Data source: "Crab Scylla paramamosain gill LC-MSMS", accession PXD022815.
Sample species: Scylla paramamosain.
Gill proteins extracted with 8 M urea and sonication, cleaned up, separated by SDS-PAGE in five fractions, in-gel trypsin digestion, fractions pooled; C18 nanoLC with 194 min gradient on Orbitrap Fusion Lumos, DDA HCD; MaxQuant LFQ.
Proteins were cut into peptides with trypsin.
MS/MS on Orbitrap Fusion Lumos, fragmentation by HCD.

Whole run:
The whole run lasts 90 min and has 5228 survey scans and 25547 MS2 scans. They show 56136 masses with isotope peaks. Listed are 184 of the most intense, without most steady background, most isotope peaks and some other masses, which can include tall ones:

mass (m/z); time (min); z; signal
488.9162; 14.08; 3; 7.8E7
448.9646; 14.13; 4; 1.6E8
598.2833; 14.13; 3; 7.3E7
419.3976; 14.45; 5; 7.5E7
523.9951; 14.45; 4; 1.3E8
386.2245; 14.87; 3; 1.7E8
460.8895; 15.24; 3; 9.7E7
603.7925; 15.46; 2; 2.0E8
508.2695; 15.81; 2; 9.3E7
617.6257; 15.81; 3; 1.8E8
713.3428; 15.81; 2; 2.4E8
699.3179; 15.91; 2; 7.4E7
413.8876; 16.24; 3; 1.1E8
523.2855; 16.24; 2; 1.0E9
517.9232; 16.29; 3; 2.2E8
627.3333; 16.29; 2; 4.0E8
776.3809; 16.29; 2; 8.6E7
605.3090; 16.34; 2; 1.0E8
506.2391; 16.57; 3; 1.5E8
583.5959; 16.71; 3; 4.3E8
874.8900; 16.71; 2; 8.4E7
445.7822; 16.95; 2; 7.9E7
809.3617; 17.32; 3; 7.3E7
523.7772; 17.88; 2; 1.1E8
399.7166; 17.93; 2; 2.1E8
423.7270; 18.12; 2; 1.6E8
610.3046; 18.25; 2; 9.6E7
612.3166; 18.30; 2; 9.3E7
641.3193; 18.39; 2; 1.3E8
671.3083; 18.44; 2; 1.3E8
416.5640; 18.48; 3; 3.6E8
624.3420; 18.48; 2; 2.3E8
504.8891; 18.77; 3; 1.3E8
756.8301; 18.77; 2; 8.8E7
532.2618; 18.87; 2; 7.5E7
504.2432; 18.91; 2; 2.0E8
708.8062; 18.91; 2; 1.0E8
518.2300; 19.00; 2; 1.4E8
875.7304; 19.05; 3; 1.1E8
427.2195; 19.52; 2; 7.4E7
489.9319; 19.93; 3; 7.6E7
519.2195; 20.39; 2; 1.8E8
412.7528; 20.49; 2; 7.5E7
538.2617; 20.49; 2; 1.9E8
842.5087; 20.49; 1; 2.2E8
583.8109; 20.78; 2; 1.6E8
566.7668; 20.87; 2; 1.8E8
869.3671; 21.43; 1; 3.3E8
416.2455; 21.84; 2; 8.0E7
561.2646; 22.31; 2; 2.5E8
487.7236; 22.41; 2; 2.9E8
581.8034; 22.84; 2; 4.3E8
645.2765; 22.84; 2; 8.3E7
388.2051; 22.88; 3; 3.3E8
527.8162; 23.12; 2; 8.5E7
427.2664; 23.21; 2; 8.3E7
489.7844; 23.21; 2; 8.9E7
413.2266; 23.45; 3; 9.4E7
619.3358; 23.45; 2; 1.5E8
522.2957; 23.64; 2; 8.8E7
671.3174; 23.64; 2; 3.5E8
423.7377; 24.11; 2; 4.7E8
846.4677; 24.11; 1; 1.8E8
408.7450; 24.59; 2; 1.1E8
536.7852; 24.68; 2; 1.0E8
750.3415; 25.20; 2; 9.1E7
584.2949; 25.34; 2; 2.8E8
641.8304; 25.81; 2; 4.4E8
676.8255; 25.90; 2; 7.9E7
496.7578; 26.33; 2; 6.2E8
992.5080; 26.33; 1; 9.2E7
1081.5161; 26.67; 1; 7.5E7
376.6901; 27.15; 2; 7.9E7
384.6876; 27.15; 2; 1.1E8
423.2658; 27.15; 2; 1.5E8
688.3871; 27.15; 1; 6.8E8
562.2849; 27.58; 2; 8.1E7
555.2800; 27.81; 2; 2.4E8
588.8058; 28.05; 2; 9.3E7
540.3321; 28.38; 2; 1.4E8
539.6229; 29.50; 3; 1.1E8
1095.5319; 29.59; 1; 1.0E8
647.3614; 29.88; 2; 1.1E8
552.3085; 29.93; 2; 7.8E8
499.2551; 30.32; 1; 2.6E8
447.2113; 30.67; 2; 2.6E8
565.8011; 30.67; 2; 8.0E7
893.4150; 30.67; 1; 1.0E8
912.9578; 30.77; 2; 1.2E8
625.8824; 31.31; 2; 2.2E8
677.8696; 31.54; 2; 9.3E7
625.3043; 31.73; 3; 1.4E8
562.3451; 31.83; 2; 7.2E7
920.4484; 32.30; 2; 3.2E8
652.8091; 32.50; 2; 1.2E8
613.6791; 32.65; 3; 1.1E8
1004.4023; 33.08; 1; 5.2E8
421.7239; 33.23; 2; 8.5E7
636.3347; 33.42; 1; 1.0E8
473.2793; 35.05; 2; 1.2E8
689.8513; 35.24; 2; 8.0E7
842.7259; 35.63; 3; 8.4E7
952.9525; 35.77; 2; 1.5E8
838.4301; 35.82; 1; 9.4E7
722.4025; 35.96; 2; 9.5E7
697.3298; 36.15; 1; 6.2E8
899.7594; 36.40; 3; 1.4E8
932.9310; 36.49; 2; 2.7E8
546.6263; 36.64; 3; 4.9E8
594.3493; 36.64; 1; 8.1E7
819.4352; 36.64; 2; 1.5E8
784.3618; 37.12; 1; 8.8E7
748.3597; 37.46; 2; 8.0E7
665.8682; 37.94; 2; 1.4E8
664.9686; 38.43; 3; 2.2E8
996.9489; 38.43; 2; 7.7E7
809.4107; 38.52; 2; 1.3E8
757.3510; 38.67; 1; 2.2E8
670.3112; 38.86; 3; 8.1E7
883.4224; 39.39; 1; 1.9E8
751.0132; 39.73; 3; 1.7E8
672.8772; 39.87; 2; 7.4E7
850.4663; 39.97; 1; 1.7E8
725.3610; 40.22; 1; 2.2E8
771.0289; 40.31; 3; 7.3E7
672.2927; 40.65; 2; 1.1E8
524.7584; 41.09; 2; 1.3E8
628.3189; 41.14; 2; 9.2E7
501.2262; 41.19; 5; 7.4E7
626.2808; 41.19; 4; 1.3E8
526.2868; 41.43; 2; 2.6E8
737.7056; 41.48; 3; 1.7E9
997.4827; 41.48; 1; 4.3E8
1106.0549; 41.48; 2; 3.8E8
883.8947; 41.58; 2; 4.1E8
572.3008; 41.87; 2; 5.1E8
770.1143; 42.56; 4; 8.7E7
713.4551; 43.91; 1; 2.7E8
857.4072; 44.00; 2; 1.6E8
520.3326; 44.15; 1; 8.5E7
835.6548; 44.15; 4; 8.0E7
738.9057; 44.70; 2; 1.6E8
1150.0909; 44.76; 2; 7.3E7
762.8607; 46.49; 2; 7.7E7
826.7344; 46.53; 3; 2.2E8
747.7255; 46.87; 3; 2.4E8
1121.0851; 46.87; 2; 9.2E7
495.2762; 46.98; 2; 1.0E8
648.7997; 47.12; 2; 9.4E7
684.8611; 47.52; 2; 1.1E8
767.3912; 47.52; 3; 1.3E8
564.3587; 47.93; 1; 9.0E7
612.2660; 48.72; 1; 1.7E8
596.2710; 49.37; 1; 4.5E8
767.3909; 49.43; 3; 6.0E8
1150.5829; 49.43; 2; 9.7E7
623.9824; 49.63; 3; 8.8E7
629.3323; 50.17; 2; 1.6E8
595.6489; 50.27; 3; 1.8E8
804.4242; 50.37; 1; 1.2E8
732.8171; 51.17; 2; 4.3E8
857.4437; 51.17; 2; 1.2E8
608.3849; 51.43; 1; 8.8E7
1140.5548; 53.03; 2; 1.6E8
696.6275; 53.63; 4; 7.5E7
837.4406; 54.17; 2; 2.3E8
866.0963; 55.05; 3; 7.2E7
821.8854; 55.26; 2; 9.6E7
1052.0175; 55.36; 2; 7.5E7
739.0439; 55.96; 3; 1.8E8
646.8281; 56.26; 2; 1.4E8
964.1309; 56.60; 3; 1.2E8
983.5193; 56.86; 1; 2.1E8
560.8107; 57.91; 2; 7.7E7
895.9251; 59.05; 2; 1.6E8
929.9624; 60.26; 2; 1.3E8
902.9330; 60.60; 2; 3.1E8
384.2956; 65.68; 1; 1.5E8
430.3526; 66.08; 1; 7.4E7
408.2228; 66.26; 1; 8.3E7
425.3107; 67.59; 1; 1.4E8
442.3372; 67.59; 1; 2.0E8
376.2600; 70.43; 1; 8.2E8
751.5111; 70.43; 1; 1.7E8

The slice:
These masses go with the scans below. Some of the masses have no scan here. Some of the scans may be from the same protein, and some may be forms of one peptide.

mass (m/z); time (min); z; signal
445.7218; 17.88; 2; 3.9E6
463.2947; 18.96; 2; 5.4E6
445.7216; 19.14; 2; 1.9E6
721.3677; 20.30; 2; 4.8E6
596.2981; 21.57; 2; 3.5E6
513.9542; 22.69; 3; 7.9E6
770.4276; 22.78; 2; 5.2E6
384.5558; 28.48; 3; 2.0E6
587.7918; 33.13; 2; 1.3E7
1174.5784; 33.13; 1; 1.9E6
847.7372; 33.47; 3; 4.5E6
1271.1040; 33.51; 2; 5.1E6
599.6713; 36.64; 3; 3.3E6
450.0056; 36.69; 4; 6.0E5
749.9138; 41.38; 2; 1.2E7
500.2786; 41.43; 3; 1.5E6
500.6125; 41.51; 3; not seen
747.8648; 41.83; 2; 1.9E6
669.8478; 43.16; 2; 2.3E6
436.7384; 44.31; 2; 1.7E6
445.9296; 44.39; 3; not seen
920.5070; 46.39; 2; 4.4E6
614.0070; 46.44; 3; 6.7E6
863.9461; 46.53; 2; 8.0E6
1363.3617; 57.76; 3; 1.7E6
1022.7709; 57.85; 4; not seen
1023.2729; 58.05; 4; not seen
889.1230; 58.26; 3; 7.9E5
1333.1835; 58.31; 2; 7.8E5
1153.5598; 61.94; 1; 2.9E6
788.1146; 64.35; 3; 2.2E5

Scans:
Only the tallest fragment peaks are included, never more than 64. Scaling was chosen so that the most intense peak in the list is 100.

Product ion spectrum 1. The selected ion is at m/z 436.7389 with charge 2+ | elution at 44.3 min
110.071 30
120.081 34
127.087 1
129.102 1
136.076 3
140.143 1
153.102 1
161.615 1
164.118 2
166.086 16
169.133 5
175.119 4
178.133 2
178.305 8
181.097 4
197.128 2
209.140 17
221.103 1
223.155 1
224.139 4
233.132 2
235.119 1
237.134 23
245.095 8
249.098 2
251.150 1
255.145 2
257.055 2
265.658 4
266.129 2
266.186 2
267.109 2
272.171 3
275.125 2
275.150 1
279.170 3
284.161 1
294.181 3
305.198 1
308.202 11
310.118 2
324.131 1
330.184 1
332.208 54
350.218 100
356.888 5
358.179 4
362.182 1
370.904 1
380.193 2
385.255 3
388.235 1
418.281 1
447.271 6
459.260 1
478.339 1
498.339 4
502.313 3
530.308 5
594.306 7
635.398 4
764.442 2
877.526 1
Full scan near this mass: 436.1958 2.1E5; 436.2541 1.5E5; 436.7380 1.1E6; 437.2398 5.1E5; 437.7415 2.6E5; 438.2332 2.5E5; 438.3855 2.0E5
Sequence: HVLPM(ox)LF (probable, 95%)
Explained peaks: 110.071 -> imm(H), 120.081 -> imm(F), 166.086 -> y1, 209.140 -> a2, 224.139 -> b4 2+, 237.134 -> b2, 245.095 -> int. PM(ox), 279.170 -> y2, 332.208 -> b3-H2O, 350.218 -> b3, 358.179 -> int. LPM(ox), 447.271 -> b4, 459.260 -> y4-CH4SO, 530.308 -> b5-CH4SO, 594.306 -> b5

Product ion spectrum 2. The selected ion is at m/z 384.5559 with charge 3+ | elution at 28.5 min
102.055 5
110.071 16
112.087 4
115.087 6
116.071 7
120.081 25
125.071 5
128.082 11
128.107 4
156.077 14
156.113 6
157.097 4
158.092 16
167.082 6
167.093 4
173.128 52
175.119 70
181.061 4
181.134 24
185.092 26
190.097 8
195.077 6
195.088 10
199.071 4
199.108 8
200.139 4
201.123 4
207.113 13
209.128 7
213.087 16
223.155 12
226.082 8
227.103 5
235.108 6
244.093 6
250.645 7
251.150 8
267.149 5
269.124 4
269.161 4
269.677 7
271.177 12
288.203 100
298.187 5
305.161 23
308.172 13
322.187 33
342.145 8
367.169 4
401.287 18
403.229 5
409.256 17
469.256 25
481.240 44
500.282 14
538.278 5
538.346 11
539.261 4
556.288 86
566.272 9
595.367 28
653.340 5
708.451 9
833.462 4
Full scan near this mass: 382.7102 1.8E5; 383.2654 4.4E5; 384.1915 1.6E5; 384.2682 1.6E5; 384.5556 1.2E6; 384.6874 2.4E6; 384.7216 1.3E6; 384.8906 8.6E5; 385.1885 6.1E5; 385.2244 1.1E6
Sequence: SLENLGHLIR (confident, 99%)
Explained peaks: 102.055 -> imm(E), 110.071 -> imm(H), 112.087 -> imm(R-NH3), 158.092 -> y1-NH3, 173.128 -> a2, 175.119 -> y1, 201.123 -> b2, 269.677 -> y4 2+, 271.177 -> y2-NH3, 288.203 -> y2, 298.187 -> y5 2+, 308.172 -> int. LGH, 401.287 -> y3, 538.346 -> y4, 595.367 -> y5, 708.451 -> y6

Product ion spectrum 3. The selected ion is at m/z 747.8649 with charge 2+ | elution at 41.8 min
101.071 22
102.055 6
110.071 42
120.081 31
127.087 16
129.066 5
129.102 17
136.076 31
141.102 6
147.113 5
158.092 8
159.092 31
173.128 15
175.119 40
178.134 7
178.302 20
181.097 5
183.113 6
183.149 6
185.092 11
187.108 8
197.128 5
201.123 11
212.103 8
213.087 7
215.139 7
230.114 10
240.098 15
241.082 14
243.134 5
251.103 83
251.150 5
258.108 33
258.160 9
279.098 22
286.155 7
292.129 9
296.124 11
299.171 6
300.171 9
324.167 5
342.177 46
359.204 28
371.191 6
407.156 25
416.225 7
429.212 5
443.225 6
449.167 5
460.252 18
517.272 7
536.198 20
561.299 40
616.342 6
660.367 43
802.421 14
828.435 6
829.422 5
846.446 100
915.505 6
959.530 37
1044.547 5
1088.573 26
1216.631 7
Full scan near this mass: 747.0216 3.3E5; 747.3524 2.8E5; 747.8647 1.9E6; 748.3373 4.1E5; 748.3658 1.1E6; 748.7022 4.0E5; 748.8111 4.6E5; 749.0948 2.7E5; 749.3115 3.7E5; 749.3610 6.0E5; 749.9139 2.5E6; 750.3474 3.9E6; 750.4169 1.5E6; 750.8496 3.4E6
Sequence: DYQEIWVTTPSR (confident, 99%)
Explained peaks: 101.071 -> imm(Q), 102.055 -> imm(E), 136.076 -> imm(Y), 158.092 -> y1-NH3, 159.092 -> imm(W), 173.128 -> int. VT-CO, 175.119 -> y1, 183.113 -> int. VT-H2O, 185.092 -> int. PS, 201.123 -> int. VT, 215.139 -> int. EI-CO, 230.114 -> int. QE-CO, 240.098 -> int. QE-H2O, 243.134 -> int. EI, 251.103 -> a2, 258.108 -> int. QE, 258.160 -> int. WV-CO, 279.098 -> b2, 286.155 -> int. WV, 292.129 -> int. YQ, 300.171 -> int. IW, 342.177 -> y3-NH3, 359.204 -> y3, 371.191 -> int. QEI, 407.156 -> b3, 429.212 -> int. EIW, 443.225 -> y4-NH3, 460.252 -> y4, 536.198 -> b4, 561.299 -> y5, 660.367 -> y6, 828.435 -> y7-H2O, 829.422 -> y7-NH3, 846.446 -> y7, 959.530 -> y8, 1088.573 -> y9, 1216.631 -> y10

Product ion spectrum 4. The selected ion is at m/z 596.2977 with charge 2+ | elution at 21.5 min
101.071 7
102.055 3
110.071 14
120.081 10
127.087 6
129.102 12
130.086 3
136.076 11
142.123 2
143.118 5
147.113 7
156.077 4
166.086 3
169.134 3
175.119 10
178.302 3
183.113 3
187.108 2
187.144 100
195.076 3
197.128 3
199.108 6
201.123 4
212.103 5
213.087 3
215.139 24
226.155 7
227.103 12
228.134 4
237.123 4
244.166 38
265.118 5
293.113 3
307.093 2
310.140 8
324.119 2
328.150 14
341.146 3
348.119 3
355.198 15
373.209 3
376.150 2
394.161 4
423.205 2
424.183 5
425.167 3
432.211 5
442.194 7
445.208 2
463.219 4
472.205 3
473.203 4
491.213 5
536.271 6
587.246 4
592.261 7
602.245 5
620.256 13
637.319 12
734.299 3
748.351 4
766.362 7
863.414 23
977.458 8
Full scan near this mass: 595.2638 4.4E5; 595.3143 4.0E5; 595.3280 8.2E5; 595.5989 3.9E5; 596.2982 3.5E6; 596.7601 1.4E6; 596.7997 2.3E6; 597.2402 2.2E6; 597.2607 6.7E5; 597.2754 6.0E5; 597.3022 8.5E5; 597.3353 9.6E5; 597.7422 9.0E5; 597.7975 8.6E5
Sequence: TLNPETYEPK (confident, 99%)
Explained peaks: 102.055 -> imm(E), 129.102 -> y1-H2O, 130.086 -> y1-NH3, 136.076 -> imm(Y), 147.113 -> y1, 187.144 -> a2, 197.128 -> b2-H2O, 199.108 -> int. PE-CO, 212.103 -> int. NP, 215.139 -> b2, 226.155 -> y2-H2O, 227.103 -> int. PE, 228.134 -> int. LN, 237.123 -> int. TY-CO, 244.166 -> y2, 265.118 -> int. TY, 293.113 -> int. YE, 310.140 -> int. PET-H2O, 328.150 -> int. PET, 341.146 -> int. NPE, 355.198 -> y3-H2O, 373.209 -> y3, 376.150 -> int. ETY-H2O, 394.161 -> int. ETY, 423.205 -> y7-H2O 2+, 432.211 -> y7 2+, 442.194 -> int. NPET, 491.213 -> int. PETY, 536.271 -> y4, 620.256 -> int. PETYE, 637.319 -> y5, 748.351 -> y6-H2O, 766.362 -> y6, 863.414 -> y7, 977.458 -> y8

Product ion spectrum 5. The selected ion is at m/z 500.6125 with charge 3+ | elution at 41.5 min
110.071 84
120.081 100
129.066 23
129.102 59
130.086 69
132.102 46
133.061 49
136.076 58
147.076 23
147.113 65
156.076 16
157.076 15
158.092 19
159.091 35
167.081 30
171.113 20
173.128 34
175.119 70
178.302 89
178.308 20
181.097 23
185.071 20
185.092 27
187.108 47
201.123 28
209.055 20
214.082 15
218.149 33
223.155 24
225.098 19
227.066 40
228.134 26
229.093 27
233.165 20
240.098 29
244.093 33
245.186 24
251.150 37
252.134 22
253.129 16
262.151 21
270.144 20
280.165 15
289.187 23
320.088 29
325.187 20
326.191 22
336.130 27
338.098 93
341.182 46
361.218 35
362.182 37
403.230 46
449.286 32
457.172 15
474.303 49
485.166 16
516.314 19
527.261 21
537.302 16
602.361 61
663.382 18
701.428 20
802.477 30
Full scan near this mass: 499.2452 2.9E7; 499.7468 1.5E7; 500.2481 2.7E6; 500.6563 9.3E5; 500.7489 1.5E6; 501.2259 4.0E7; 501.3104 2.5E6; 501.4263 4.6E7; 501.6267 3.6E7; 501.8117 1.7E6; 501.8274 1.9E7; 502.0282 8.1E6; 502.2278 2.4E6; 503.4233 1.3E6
Sequence: DQPTAAITVQIVSR isolated at M+1 (confident, 99%)
Explained peaks: 158.092 -> y1-NH3, 175.119 -> y1, 227.066 -> b2-NH3, 244.093 -> b2, 262.151 -> y2, 361.218 -> y3, 474.303 -> y4, 602.361 -> y5, 701.428 -> y6, 802.477 -> y7

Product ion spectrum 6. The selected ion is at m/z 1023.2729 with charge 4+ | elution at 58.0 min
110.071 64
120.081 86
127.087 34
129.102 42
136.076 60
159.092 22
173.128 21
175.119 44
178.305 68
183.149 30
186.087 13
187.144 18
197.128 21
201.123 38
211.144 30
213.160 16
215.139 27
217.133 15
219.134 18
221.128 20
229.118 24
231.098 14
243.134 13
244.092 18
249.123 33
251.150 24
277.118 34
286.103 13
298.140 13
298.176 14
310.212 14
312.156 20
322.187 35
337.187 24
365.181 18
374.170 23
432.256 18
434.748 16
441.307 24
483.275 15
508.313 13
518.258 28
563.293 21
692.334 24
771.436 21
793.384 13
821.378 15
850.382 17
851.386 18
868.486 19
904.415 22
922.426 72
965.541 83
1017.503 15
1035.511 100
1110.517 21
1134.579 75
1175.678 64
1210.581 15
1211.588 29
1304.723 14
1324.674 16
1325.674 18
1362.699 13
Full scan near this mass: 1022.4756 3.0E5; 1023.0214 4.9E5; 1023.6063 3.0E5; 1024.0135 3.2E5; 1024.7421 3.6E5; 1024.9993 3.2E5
Sequence: GQIQHSTTQEVTLTAGDLPFEVANM(ox)VEPLPPPIEGTVR isolated at M+2 (possible, 55%); alternatively GQIQHSTTQEVTLTAGDLP(ox)FEVANMVEPLPPPIEGTVR isolated at M+2 (unlikely, 5%)
The fragments leave the site open.
Explained peaks for the first candidate: 110.071 -> imm(H), 120.081 -> imm(F), 175.119 -> y1, 186.087 -> b2, 244.092 -> int. AGD, 374.170 -> int. PFE, 432.256 -> y4, 434.748 -> y8 2+, 483.275 -> y9 2+, 771.436 -> y7, 868.486 -> y8, 965.541 -> y9, 1110.517 -> b10, 1175.678 -> y11, 1304.723 -> y12, 1324.674 -> y25-NH3 2+

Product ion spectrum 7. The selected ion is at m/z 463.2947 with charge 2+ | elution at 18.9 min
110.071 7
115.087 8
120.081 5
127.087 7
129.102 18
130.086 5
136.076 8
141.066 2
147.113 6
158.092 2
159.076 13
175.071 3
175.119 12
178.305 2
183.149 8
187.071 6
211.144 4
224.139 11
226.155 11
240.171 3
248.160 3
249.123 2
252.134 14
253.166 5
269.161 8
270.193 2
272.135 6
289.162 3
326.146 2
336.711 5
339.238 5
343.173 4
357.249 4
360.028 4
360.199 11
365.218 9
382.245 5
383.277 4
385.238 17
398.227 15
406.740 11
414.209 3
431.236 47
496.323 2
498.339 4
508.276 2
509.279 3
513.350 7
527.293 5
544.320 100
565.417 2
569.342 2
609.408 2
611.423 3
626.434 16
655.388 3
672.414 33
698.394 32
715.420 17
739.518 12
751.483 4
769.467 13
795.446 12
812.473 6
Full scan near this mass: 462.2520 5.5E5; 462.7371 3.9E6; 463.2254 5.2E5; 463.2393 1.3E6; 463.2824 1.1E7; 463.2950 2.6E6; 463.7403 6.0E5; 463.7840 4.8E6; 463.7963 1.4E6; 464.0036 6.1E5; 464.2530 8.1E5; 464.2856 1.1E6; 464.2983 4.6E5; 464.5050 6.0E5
Sequence: DALIRPIK (probable, 90%)
Explained peaks: 129.102 -> y1-H2O, 130.086 -> y1-NH3, 147.113 -> y1, 159.076 -> a2, 187.071 -> b2, 339.238 -> y3-H2O, 357.249 -> y3, 496.323 -> y4-NH3, 513.350 -> y4, 569.342 -> b5, 609.408 -> y5-NH3, 626.434 -> y5, 739.518 -> y6

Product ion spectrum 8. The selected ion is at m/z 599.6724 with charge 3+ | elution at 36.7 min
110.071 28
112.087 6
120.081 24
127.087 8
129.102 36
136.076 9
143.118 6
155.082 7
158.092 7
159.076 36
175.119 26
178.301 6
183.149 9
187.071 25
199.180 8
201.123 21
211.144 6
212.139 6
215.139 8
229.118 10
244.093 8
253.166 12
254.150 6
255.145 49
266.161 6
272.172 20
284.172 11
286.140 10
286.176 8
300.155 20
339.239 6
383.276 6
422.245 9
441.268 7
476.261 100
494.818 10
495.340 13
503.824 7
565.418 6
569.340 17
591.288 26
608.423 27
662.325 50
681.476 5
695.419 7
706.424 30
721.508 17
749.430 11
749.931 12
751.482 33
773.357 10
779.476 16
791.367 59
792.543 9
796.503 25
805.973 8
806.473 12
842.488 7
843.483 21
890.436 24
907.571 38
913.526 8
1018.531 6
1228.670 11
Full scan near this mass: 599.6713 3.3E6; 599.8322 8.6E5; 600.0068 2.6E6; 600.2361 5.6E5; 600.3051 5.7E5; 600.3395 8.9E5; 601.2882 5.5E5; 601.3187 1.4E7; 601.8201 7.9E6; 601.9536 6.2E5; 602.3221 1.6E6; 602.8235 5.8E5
Relative to scan 7, this peptide measures about 871.42 Da heavier. The peaks in common include scan 7's b2 and b5. Shifted by that mass: scan 7's y1 to 1018.531 (y9 here), y3 to 1228.670 (y11 here).
Sequence: DALIRPIKVEADGFPR (confident, 99%)
Explained peaks: 112.087 -> imm(R-NH3), 120.081 -> imm(F), 158.092 -> y1-NH3, 159.076 -> a2, 175.119 -> y1, 183.149 -> int. PI-CO, 187.071 -> b2, 201.123 -> int. VE-CO, 211.144 -> int. PI, 229.118 -> int. VE, 244.093 -> int. ADG, 255.145 -> y2-NH3, 272.172 -> y2, 300.155 -> b3, 339.239 -> int. PIK, 383.276 -> int. LIR, 476.261 -> y4, 494.818 -> b9-H2O 2+, 495.340 -> int. RPIK, 503.824 -> b9 2+, 569.340 -> b5, 591.288 -> y5, 662.325 -> y6, 749.430 -> y13 2+, 749.931 -> y13 2+ iso1, 751.482 -> a7, 773.357 -> y7-H2O, 779.476 -> b7, 791.367 -> y7, 805.973 -> y14 2+, 806.473 -> y14 2+ iso1, 890.436 -> y8, 907.571 -> b8, 1018.531 -> y9, 1228.670 -> y11

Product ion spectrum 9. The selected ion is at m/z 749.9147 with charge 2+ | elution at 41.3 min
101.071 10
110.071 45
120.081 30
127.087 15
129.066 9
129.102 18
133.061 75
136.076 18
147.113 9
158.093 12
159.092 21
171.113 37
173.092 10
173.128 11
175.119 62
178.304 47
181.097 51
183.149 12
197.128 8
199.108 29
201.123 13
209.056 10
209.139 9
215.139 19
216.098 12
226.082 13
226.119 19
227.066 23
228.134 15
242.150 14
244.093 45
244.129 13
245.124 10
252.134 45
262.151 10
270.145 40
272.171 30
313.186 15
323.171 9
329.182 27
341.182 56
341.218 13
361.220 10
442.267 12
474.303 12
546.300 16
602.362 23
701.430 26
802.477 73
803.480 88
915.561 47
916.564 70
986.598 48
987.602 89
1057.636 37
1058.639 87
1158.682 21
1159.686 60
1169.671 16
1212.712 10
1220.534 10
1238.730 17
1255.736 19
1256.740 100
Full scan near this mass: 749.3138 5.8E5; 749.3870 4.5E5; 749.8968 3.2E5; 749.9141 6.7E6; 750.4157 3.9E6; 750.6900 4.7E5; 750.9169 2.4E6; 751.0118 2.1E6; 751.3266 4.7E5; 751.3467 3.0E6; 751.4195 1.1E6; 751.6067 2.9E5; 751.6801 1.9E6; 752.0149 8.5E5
Sequence: DQPTAAITVQIVSR (confident, 99%)
Explained peaks: 101.071 -> imm(Q), 158.093 -> y1-NH3, 175.119 -> y1, 216.098 -> a2, 226.082 -> b2-H2O, 226.119 -> int. TAA-H2O, 227.066 -> b2-NH3, 244.093 -> b2, 244.129 -> int. TAA, 245.124 -> y2-NH3, 252.134 -> int. PTA-H2O, 262.151 -> y2, 270.145 -> int. PTA, 329.182 -> int. TVQ, 341.182 -> int. PTAA, 341.218 -> int. VQI, 361.220 -> y3, 442.267 -> int. ITVQ, 474.303 -> y4, 602.362 -> y5, 701.430 -> y6, 802.477 -> y7, 915.561 -> y8, 986.598 -> y9, 1057.636 -> y10, 1158.682 -> y11, 1255.736 -> y12

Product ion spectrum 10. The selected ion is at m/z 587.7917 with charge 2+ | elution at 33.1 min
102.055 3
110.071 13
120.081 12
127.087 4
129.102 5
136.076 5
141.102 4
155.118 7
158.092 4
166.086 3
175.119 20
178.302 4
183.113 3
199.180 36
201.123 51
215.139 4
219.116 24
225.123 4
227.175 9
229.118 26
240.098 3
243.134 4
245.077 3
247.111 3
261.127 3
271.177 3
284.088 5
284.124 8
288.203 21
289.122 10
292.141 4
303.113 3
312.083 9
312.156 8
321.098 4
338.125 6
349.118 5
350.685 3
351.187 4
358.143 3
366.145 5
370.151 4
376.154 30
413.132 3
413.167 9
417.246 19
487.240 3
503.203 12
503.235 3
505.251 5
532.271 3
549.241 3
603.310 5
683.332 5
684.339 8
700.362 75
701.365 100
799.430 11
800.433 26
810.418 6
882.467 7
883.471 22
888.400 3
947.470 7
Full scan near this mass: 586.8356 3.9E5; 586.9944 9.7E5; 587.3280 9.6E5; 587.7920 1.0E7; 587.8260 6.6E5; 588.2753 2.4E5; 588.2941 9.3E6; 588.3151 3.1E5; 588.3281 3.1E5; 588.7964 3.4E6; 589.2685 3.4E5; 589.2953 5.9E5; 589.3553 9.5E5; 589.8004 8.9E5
Sequence: DIM(ox)VPADELR (confident, 99%)
Explained peaks: 102.055 -> imm(E), 158.092 -> y1-NH3, 175.119 -> y1, 201.123 -> a2, 229.118 -> b2, 271.177 -> y2-NH3, 284.124 -> int. PAD, 288.203 -> y2, 312.156 -> b3-CH4SO, 350.685 -> y6 2+, 358.143 -> b3-H2O, 376.154 -> b3, 413.167 -> int. PADE, 417.246 -> y3, 532.271 -> y4, 603.310 -> y5, 683.332 -> y6-NH3, 700.362 -> y6, 799.430 -> y7, 882.467 -> y8-CH4SO

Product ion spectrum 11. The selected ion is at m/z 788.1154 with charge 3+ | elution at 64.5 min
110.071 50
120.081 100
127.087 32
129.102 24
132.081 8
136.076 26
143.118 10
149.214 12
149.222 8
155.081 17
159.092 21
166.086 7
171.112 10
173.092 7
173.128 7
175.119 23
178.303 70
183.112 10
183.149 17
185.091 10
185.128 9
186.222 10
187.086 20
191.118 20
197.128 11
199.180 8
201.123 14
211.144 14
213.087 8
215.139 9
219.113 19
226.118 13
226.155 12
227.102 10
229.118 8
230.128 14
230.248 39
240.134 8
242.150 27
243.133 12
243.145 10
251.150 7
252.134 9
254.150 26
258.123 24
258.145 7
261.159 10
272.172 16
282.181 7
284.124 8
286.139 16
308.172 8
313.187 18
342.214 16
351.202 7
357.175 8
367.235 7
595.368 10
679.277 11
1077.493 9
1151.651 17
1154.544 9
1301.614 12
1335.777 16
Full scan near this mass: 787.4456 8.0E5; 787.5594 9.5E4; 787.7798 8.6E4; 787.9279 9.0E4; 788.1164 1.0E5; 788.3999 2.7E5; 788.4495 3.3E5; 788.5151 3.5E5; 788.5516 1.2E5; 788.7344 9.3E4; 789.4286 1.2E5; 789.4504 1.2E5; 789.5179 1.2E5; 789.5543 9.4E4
Sequence: AWVTAVGDLLALSLENLGHLIR isolated at M+1 (possible, 60%)
Explained peaks: 110.071 -> imm(H), 159.092 -> imm(W), 175.119 -> y1, 230.128 -> a2, 258.123 -> b2, 595.368 -> y5, 1151.651 -> y10, 1335.777 -> y12

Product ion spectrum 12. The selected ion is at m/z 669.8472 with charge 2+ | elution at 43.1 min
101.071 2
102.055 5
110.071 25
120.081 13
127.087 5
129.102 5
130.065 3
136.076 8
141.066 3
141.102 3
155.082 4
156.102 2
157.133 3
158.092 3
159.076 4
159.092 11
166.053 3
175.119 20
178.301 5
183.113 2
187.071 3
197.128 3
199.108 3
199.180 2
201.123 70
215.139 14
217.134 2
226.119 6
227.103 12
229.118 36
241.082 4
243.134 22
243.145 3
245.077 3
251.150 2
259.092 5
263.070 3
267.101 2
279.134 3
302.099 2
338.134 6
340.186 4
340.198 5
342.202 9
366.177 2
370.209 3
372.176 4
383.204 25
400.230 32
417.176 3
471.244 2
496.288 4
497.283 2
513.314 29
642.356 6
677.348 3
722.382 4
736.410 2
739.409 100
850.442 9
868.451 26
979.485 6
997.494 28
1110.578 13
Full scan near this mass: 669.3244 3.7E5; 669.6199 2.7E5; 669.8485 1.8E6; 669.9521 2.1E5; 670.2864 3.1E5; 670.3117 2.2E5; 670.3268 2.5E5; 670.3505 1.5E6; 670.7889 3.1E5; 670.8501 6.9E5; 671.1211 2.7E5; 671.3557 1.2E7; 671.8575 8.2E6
Sequence: DILEEPELPGAR (confident, 99%)
Explained peaks: 102.055 -> imm(E), 127.087 -> int. PG-CO, 155.082 -> int. PG, 158.092 -> y1-NH3, 175.119 -> y1, 199.108 -> int. EP-CO, 201.123 -> a2, 215.139 -> int. LE-CO, 226.119 -> int. PGA, 227.103 -> int. EP, 229.118 -> b2, 241.082 -> int. EE-H2O, 243.134 -> int. LE, 259.092 -> int. EE, 340.186 -> int. PEL, 342.202 -> b3, 370.209 -> y7 2+, 372.176 -> int. LEE, 383.204 -> y4-NH3, 400.230 -> y4, 471.244 -> b4, 496.288 -> y5-NH3, 513.314 -> y5, 642.356 -> y6, 722.382 -> y7-NH3, 739.409 -> y7, 850.442 -> y8-H2O, 868.451 -> y8, 979.485 -> y9-H2O, 997.494 -> y9, 1110.578 -> y10

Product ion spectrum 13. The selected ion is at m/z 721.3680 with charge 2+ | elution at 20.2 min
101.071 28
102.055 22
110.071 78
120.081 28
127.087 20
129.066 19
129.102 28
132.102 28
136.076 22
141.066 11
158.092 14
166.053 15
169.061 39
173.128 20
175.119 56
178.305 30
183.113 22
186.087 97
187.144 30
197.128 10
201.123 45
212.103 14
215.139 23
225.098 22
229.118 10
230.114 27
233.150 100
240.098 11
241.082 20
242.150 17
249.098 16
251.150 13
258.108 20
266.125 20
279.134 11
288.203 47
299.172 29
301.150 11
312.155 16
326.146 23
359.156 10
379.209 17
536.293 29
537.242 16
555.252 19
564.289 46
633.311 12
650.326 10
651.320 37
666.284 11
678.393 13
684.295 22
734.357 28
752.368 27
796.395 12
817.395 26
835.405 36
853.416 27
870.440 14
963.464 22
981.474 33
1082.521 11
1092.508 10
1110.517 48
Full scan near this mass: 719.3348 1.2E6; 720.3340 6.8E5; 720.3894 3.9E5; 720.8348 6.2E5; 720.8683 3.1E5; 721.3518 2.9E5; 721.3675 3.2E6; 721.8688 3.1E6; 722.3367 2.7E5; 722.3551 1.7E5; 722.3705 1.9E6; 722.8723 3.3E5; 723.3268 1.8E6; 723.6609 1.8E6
Sequence: GQIQHSTTQEVTL (confident, 99%)
Explained peaks: 101.071 -> imm(Q), 102.055 -> imm(E), 110.071 -> imm(H), 132.102 -> y1, 158.092 -> a2, 169.061 -> b2-NH3, 173.128 -> int. VT-CO, 183.113 -> int. VT-H2O, 186.087 -> b2, 201.123 -> int. VT, 212.103 -> int. TQ-H2O, 215.139 -> y2-H2O, 225.098 -> int. HS, 229.118 -> int. EV, 230.114 -> int. TQ, 233.150 -> y2, 240.098 -> int. QE-H2O, 242.150 -> int. QI, 258.108 -> int. QE, 266.125 -> int. QH, 299.172 -> b3, 326.146 -> int. HST, 359.156 -> int. TQE, 379.209 -> int. IQH, 536.293 -> a5, 564.289 -> b5, 633.311 -> b6-H2O, 651.320 -> b6, 734.357 -> b7-H2O, 752.368 -> b7, 835.405 -> b8-H2O, 853.416 -> b8, 963.464 -> b9-H2O, 981.474 -> b9, 1082.521 -> a10, 1092.508 -> b10-H2O, 1110.517 -> b10

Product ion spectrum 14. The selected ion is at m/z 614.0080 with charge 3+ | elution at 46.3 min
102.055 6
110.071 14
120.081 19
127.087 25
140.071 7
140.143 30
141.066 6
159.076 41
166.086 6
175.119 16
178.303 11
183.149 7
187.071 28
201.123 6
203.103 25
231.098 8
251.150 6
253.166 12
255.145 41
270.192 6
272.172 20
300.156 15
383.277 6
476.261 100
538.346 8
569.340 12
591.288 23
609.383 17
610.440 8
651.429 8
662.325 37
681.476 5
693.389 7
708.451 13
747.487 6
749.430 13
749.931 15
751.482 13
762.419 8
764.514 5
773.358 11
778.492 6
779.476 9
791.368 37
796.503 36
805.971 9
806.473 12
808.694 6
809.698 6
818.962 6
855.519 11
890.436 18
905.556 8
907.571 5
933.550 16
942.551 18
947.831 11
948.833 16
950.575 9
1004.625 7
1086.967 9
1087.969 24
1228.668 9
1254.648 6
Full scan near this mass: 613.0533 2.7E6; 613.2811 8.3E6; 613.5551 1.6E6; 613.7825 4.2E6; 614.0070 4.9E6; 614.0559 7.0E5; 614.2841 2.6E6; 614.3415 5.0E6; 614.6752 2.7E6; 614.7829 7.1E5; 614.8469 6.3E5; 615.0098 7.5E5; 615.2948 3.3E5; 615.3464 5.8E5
Against scan 8, the neutral mass is about 43.01 Da heavier. Recurring here: that scan's b7, y1, y2, y4, y5, y6, y7 and y8. Moved by the same mass: that scan's b8 to 950.575.
Sequence: DALIRPIK(carb)VEADGFPR (probable, 90%)
Explained peaks: 102.055 -> imm(E), 120.081 -> imm(F), 159.076 -> a2, 175.119 -> y1, 187.071 -> b2, 255.145 -> y2-NH3, 270.192 -> int. IR, 272.172 -> y2, 300.156 -> b3, 383.277 -> int. LIR, 476.261 -> y4, 538.346 -> int. RPIK(carb), 569.340 -> b5, 591.288 -> y5, 662.325 -> y6, 751.482 -> a7, 762.419 -> y13-NH3 2+, 773.358 -> y7-H2O, 779.476 -> b7, 791.368 -> y7, 818.962 -> y14-NH3 2+, 890.436 -> y8, 933.550 -> b8-NH3, 950.575 -> b8, 1254.648 -> y11-NH3

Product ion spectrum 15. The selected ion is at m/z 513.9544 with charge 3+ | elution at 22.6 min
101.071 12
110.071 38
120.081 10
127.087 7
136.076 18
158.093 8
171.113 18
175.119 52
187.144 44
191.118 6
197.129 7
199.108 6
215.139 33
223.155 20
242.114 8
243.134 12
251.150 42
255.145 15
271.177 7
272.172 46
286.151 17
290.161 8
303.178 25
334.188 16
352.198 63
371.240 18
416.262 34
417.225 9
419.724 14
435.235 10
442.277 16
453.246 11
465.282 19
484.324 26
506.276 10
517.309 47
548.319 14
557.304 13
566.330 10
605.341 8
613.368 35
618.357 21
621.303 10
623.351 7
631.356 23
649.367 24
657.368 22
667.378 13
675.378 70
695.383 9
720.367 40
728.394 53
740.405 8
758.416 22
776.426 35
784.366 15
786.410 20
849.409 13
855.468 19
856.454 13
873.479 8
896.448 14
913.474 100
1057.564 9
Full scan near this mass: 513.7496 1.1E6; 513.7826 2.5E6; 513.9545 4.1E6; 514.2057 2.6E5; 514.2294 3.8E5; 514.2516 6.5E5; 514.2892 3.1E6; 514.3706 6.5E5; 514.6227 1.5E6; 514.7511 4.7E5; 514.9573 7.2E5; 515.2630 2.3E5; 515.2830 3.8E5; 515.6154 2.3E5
Sequence: TIHLTTPTGTTIQR (confident, 99%)
Explained peaks: 101.071 -> imm(Q), 110.071 -> imm(H), 158.093 -> y1-NH3, 171.113 -> int. TP-CO, 175.119 -> y1, 187.144 -> a2, 197.129 -> b2-H2O, 199.108 -> int. TP, 215.139 -> b2, 223.155 -> int. IH-CO, 251.150 -> int. IH, 286.151 -> y2-NH3, 303.178 -> y2, 352.198 -> b3, 416.262 -> y3, 453.246 -> int. HLTT, 465.282 -> b4, 517.309 -> y4, 548.319 -> b5-H2O, 566.330 -> b5, 618.357 -> y5, 649.367 -> b6-H2O, 657.368 -> y6-H2O, 667.378 -> b6, 675.378 -> y6, 758.416 -> y7-H2O, 776.426 -> y7, 855.468 -> y8-H2O, 856.454 -> y8-NH3, 873.479 -> y8, 1057.564 -> y10-H2O

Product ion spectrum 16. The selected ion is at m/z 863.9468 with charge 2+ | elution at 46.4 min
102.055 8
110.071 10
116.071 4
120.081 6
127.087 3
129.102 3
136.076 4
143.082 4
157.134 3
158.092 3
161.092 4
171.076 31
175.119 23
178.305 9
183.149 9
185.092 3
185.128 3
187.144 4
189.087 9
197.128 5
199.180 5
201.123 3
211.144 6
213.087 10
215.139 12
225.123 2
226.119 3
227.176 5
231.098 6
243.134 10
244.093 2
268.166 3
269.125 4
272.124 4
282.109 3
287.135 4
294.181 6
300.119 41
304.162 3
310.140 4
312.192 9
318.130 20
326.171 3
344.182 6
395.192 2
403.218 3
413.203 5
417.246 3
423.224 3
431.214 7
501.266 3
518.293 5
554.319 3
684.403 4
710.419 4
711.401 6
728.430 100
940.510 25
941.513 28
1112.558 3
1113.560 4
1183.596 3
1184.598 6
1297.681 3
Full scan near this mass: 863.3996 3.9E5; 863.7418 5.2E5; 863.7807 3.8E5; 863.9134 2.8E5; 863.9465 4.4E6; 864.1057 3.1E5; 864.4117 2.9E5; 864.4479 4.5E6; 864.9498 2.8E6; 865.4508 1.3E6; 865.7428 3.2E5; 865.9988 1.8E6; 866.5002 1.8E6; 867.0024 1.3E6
Sequence: STELLAGDPDPITLER (confident, 99%)
Explained peaks: 102.055 -> imm(E), 157.134 -> int. LA-CO, 158.092 -> y1-NH3, 161.092 -> a2, 171.076 -> b2-H2O, 175.119 -> y1, 183.149 -> int. PI-CO, 185.092 -> int. DP-CO, 185.128 -> int. LA, 187.144 -> int. IT-CO, 189.087 -> b2, 197.128 -> int. IT-H2O, 199.180 -> int. LL-CO, 211.144 -> int. PI, 213.087 -> int. DP, 215.139 -> int. IT, 225.123 -> int. EL-H2O, 227.176 -> int. LL, 231.098 -> int. TE, 243.134 -> int. EL, 244.093 -> int. AGD, 287.135 -> y2-NH3, 294.181 -> int. PIT-H2O, 300.119 -> b3-H2O, 304.162 -> y2, 310.140 -> int. PDP, 312.192 -> int. PIT, 318.130 -> b3, 326.171 -> int. DPI, 344.182 -> int. TEL, 403.218 -> a4, 413.203 -> b4-H2O, 417.246 -> y3, 423.224 -> int. PDPI, 431.214 -> b4, 501.266 -> y4-NH3, 518.293 -> y4, 554.319 -> int. PITLE, 710.419 -> y6-H2O, 711.401 -> y6-NH3, 728.430 -> y6, 940.510 -> y8, 941.513 -> y8 iso1, 1112.558 -> y10, 1183.596 -> y11

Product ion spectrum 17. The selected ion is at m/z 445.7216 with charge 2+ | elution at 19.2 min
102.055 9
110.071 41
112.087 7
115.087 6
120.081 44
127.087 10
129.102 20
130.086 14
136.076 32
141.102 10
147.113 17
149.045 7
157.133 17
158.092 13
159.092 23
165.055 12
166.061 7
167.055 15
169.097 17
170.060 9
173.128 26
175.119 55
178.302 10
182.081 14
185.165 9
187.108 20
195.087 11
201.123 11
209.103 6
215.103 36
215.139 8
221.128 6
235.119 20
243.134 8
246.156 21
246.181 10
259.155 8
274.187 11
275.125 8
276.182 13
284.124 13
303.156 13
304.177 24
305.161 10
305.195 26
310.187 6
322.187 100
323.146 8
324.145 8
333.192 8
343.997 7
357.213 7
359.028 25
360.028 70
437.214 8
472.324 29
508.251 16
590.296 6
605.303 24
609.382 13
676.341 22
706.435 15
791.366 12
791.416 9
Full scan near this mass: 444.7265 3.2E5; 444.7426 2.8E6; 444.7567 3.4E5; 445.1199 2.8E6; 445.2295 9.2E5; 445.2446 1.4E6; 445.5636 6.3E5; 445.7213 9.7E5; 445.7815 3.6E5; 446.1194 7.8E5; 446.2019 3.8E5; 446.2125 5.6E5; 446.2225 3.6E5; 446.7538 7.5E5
Sequence: VEADGFPR (probable, 85%)
Explained peaks: 102.055 -> imm(E), 112.087 -> imm(R-NH3), 120.081 -> imm(F), 158.092 -> y1-NH3, 175.119 -> y1, 201.123 -> a2, 437.214 -> precursor-NH3 2+, 791.366 -> y7

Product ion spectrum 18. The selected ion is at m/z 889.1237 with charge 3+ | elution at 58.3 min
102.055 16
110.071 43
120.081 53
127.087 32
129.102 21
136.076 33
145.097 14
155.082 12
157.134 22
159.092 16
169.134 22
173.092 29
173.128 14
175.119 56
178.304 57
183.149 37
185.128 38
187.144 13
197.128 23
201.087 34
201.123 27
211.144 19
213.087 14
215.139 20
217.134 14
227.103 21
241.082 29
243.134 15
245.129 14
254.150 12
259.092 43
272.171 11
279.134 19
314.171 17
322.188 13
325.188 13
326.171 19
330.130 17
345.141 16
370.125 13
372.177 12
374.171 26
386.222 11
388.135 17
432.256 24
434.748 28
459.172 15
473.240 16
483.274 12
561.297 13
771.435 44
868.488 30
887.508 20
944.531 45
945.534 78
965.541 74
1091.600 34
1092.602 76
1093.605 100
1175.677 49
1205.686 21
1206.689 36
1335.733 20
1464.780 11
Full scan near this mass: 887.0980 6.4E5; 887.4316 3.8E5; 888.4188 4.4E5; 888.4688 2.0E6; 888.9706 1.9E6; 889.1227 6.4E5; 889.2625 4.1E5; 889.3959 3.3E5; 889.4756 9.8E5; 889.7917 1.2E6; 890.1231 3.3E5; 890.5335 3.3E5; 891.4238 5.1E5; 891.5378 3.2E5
Sequence: TAGDLPFEVANM(ox)VEPLPPPIEGTVR (probable, 85%); alternatively TAGDLP(ox)FEVANMVEPLPPPIEGTVR (unlikely, 5%)
The fragments leave the site open.
Explained peaks for the first candidate: 102.055 -> imm(E), 120.081 -> imm(F), 145.097 -> a2, 155.082 -> b2-H2O, 173.092 -> b2, 175.119 -> y1, 326.171 -> int. DLP, 345.141 -> b4, 374.171 -> int. PFE, 386.222 -> y7 2+, 432.256 -> y4, 434.748 -> y8 2+, 473.240 -> int. DLPF, 483.274 -> y9 2+, 561.297 -> y5, 771.435 -> y7, 868.488 -> y8, 965.541 -> y9, 1175.677 -> y11

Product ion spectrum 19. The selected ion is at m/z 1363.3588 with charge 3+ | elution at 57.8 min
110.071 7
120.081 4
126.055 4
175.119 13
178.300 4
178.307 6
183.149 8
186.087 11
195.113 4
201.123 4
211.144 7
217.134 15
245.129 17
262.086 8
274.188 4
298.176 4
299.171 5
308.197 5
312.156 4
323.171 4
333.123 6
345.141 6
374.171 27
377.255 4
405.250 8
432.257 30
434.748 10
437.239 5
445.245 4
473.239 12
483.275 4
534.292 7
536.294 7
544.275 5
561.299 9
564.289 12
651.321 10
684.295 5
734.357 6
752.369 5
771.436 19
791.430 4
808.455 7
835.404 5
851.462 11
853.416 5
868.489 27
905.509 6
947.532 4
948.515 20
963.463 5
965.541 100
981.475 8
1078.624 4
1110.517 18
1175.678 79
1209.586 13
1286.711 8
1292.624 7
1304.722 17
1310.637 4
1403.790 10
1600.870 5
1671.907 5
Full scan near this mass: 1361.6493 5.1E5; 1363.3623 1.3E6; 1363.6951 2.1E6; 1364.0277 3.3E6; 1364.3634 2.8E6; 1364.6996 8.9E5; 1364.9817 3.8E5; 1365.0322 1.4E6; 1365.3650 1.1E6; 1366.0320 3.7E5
Against scan 18, this peptide measures about 1422.71 Da heavier. Recurring here: that scan's y4, y5, y7, y8, y8 2+, y9, y9 2+ and y11.
Sequence: GQIQHSTTQEVTLTAGDLPFEVANM(ox)VEPLPPPIEGTVR (confident, 99%)
Explained peaks: 110.071 -> imm(H), 120.081 -> imm(F), 175.119 -> y1, 183.149 -> int. LP-CO, 186.087 -> b2, 195.113 -> int. PP, 201.123 -> int. VT, 211.144 -> int. LP, 217.134 -> int. PF-CO, 245.129 -> int. PF, 262.086 -> int. NM(ox), 274.188 -> y2, 299.171 -> b3, 308.197 -> int. PLP, 333.123 -> int. ANM(ox), 345.141 -> int. TAGD, 374.171 -> int. PFE, 405.250 -> int. PLPP, 432.257 -> y4, 434.748 -> y8 2+, 437.239 -> int. EPLP, 473.239 -> int. DLPF, 483.275 -> y9 2+, 534.292 -> int. PPPIE, 536.294 -> a5, 544.275 -> y5-NH3, 561.299 -> y5, 564.289 -> b5, 651.321 -> b6, 734.357 -> b7-H2O, 752.369 -> b7, 771.436 -> y7, 835.404 -> b8-H2O, 851.462 -> y8-NH3, 853.416 -> b8, 868.489 -> y8, 947.532 -> y9-H2O, 948.515 -> y9-NH3, 963.463 -> b9-H2O, 965.541 -> y9, 981.475 -> b9, 1078.624 -> y10, 1110.517 -> b10, 1175.678 -> y11, 1209.586 -> b11, 1286.711 -> y12-H2O, 1292.624 -> b12-H2O, 1304.722 -> y12, 1310.637 -> b12, 1403.790 -> y13, 1600.870 -> y15-CH4SO, 1671.907 -> y16-CH4SO

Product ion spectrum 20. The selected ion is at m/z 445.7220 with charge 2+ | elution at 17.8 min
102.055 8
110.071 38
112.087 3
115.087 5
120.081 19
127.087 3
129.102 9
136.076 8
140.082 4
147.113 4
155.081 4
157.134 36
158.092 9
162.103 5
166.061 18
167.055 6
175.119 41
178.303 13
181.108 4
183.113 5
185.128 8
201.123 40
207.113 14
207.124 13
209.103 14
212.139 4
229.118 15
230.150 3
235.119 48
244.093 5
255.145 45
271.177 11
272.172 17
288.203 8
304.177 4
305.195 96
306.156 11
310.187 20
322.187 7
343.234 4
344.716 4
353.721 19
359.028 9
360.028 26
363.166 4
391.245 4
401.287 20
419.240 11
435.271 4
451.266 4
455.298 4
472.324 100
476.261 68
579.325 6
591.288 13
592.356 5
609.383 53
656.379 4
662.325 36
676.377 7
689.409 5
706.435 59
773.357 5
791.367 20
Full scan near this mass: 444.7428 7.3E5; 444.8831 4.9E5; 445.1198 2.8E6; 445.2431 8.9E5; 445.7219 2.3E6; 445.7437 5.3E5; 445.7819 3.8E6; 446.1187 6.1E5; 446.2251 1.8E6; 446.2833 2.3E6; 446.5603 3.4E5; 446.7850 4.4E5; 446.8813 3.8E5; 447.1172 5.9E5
Relative to scan 8, the neutral mass is about 906.57 Da lighter. Recurring here: that scan's y1, y2, y4, y5, y6 and y7.
Sequence: VEADGFPR (confident, 99%)
Explained peaks: 102.055 -> imm(E), 112.087 -> imm(R-NH3), 120.081 -> imm(F), 158.092 -> y1-NH3, 175.119 -> y1, 201.123 -> a2, 229.118 -> b2, 244.093 -> int. ADG, 255.145 -> y2-NH3, 272.172 -> y2, 419.240 -> y3, 476.261 -> y4, 591.288 -> y5, 662.325 -> y6, 773.357 -> y7-H2O, 791.367 -> y7

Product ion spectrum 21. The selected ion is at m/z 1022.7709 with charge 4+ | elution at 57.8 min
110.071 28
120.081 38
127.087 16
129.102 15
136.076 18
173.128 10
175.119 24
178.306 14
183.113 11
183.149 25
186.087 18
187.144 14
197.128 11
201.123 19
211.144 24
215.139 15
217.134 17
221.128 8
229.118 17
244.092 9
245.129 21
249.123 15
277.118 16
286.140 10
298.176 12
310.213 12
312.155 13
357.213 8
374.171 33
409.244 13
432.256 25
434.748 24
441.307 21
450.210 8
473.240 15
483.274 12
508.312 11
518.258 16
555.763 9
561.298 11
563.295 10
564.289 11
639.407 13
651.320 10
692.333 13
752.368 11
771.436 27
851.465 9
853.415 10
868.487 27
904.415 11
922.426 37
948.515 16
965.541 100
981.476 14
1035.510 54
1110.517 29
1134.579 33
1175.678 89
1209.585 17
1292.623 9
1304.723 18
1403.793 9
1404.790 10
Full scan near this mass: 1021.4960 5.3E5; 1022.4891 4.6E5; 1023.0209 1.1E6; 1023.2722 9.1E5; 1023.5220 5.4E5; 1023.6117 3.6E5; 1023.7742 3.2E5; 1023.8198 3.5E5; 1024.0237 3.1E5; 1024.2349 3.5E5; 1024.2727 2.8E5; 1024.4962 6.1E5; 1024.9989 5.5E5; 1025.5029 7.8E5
The same neutral mass as scan 19, in a different charge state and at about the same time. Recurring here: scan 19's y7, y8, y8 2+, y9, y9 2+, y11, y12 and y13.
Sequence: GQIQHSTTQEVTLTAGDLPFEVANM(ox)VEPLPPPIEGTVR (probable, 90%)
Explained peaks: 110.071 -> imm(H), 120.081 -> imm(F), 173.128 -> int. VT-CO, 175.119 -> y1, 183.113 -> int. VT-H2O, 183.149 -> int. LP-CO, 186.087 -> b2, 187.144 -> int. TL-CO, 197.128 -> int. TL-H2O, 201.123 -> int. VT, 211.144 -> int. LP, 215.139 -> int. TL, 217.134 -> int. PF-CO, 229.118 -> int. EV, 244.092 -> int. AGD, 245.129 -> int. PF, 249.123 -> int. FE-CO, 277.118 -> int. FE, 286.140 -> int. GDL, 374.171 -> int. PFE, 432.256 -> y4, 434.748 -> y8 2+, 473.240 -> int. DLPF, 483.274 -> y9 2+, 555.763 -> b10 2+, 561.298 -> y5, 564.289 -> b5, 651.320 -> b6, 752.368 -> b7, 771.436 -> y7, 851.465 -> y8-NH3, 853.415 -> b8, 868.487 -> y8, 948.515 -> y9-NH3, 965.541 -> y9, 981.476 -> b9, 1110.517 -> b10, 1175.678 -> y11, 1209.585 -> b11, 1292.623 -> b12-H2O, 1304.723 -> y12, 1403.793 -> y13, 1404.790 -> y13 iso1

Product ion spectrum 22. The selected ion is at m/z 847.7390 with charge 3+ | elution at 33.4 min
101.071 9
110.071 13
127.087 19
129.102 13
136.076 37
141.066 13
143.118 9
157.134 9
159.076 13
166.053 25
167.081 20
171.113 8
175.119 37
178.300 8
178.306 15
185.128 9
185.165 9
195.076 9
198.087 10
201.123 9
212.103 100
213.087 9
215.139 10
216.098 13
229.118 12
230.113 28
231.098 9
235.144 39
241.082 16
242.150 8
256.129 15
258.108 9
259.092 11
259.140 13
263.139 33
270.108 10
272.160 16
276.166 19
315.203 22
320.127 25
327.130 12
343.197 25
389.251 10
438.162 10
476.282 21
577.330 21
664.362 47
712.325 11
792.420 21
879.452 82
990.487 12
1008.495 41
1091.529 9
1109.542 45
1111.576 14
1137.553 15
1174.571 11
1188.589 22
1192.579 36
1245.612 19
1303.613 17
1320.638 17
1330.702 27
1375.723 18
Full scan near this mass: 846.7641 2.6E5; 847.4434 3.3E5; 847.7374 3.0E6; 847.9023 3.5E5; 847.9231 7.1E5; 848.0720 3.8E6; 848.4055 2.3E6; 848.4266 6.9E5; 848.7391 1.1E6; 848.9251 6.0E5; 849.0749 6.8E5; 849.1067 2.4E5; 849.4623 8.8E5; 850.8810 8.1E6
Sequence: ASALVEEEGTGLQM(ox)TESQSTSITR (confident, 99%)
Explained peaks: 101.071 -> imm(Q), 141.066 -> b2-H2O, 143.118 -> int. GL-CO, 157.134 -> int. AL-CO, 159.076 -> b2, 171.113 -> int. GL, 175.119 -> y1, 185.128 -> int. AL, 198.087 -> int. SQ-H2O, 201.123 -> int. SI, 212.103 -> b3-H2O, 213.087 -> int. TE-H2O, 215.139 -> int. IT, 216.098 -> int. SQ, 229.118 -> int. VE, 230.113 -> b3, 231.098 -> int. TE, 241.082 -> int. EE-H2O, 242.150 -> int. LQ, 259.092 -> int. EE, 259.140 -> y2-NH3, 272.160 -> int. SAL, 276.166 -> y2, 315.203 -> a4, 343.197 -> b4, 389.251 -> y3, 476.282 -> y4, 577.330 -> y5, 664.362 -> y6, 792.420 -> y7, 879.452 -> y8, 990.487 -> y9-H2O, 1008.495 -> y9, 1091.529 -> y10-H2O, 1109.542 -> y10, 1192.579 -> y11-CH4SO, 1320.638 -> y12-CH4SO

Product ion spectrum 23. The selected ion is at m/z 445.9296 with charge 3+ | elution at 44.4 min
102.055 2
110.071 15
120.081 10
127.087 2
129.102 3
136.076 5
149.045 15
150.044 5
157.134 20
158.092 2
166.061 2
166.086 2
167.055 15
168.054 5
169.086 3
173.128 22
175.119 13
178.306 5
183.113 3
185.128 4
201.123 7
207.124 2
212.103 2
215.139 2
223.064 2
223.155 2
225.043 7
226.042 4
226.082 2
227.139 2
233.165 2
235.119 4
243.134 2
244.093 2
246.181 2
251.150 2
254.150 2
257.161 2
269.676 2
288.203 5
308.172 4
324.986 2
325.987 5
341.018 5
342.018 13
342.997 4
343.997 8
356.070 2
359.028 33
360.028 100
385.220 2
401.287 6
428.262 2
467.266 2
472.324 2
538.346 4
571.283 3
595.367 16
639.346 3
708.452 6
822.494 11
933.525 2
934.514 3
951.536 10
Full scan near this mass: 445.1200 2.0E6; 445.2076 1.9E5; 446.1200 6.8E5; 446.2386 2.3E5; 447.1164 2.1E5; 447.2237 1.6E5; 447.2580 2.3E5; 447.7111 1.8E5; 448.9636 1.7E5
Relative to scan 2, this peptide measures about 184.12 Da heavier. Recurring here: scan 2's y1, y2, y3, y4, y4 2+, y5 and y6.
Sequence: ALSLENLGHLIR (confident, 99%)
Explained peaks: 102.055 -> imm(E), 110.071 -> imm(H), 157.134 -> a2, 158.092 -> y1-NH3, 175.119 -> y1, 185.128 -> b2, 254.150 -> b3-H2O, 269.676 -> y4 2+, 288.203 -> y2, 308.172 -> int. LGH, 401.287 -> y3, 467.266 -> y8-H2O 2+, 538.346 -> y4, 595.367 -> y5, 708.452 -> y6, 822.494 -> y7, 933.525 -> y8-H2O, 934.514 -> y8-NH3, 951.536 -> y8

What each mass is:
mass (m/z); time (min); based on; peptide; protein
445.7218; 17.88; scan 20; VEADGFPR; a2m
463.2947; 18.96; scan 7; DALIRPIK; a2m
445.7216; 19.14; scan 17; VEADGFPR; a2m
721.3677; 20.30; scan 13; GQIQHSTTQEVTL; a2m
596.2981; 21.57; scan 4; TLNPETYEPK; a2m
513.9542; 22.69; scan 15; TIHLTTPTGTTIQR; a2m
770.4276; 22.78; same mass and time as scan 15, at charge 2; TIHLTTPTGTTIQR; a2m
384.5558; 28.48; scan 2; SLENLGHLIR; a2m
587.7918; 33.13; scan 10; DIM(ox)VPADELR; a2m
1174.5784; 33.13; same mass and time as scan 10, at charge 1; DIM(ox)VPADELR; a2m
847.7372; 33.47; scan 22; ASALVEEEGTGLQM(ox)TESQSTSITR; a2m
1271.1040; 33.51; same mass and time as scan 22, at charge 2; ASALVEEEGTGLQM(ox)TESQSTSITR; a2m
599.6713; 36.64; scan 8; DALIRPIKVEADGFPR; a2m
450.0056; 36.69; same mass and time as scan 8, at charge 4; DALIRPIKVEADGFPR; a2m
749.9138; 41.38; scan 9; DQPTAAITVQIVSR; a2m
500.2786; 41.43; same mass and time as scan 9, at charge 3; DQPTAAITVQIVSR; a2m
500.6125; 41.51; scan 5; DQPTAAITVQIVSR isolated at M+1; a2m
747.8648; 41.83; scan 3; DYQEIWVTTPSR; a2m
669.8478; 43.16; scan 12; DILEEPELPGAR; a2m
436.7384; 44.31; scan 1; HVLPM(ox)LF; a2m
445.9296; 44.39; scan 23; ALSLENLGHLIR; a2m
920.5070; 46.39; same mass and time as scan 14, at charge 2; DALIRPIK(carb)VEADGFPR; a2m
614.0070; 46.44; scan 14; DALIRPIK(carb)VEADGFPR; a2m
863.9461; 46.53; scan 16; STELLAGDPDPITLER; a2m
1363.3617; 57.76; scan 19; GQIQHSTTQEVTLTAGDLPFEVANM(ox)VEPLPPPIEGTVR; a2m
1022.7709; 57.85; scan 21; GQIQHSTTQEVTLTAGDLPFEVANM(ox)VEPLPPPIEGTVR; a2m
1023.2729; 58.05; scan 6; GQIQHSTTQEVTLTAGDLPFEVANM(ox)VEPLPPPIEGTVR isolated at M+2 (uncertain); a2m, if the peptide is right
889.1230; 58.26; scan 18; TAGDLPFEVANM(ox)VEPLPPPIEGTVR (site uncertain); a2m
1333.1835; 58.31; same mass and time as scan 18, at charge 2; TAGDLPFEVANM(ox)VEPLPPPIEGTVR (site uncertain); a2m
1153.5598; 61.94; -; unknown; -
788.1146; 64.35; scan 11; AWVTAVGDLLALSLENLGHLIR isolated at M+1 (uncertain); a2m, if the peptide is right

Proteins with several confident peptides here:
- Scans 1, 2, 3, 4, 5, 7, 8, 9, 10, 12, 13, 14, 15, 16, 17, 18, 19, 20, 21, 22 and 23: 17 peptides of Alpha-2-macroglobulin (a2m, S6DEP8). These scans cover residues 165-176, 208-221, 294-303, 314-337, 457-463, 467-518, 600-615, 869-880, 934-949, 1005-1016 and 1248-1257 of its 1495 residues. Scans 6 and 11 may belong here too.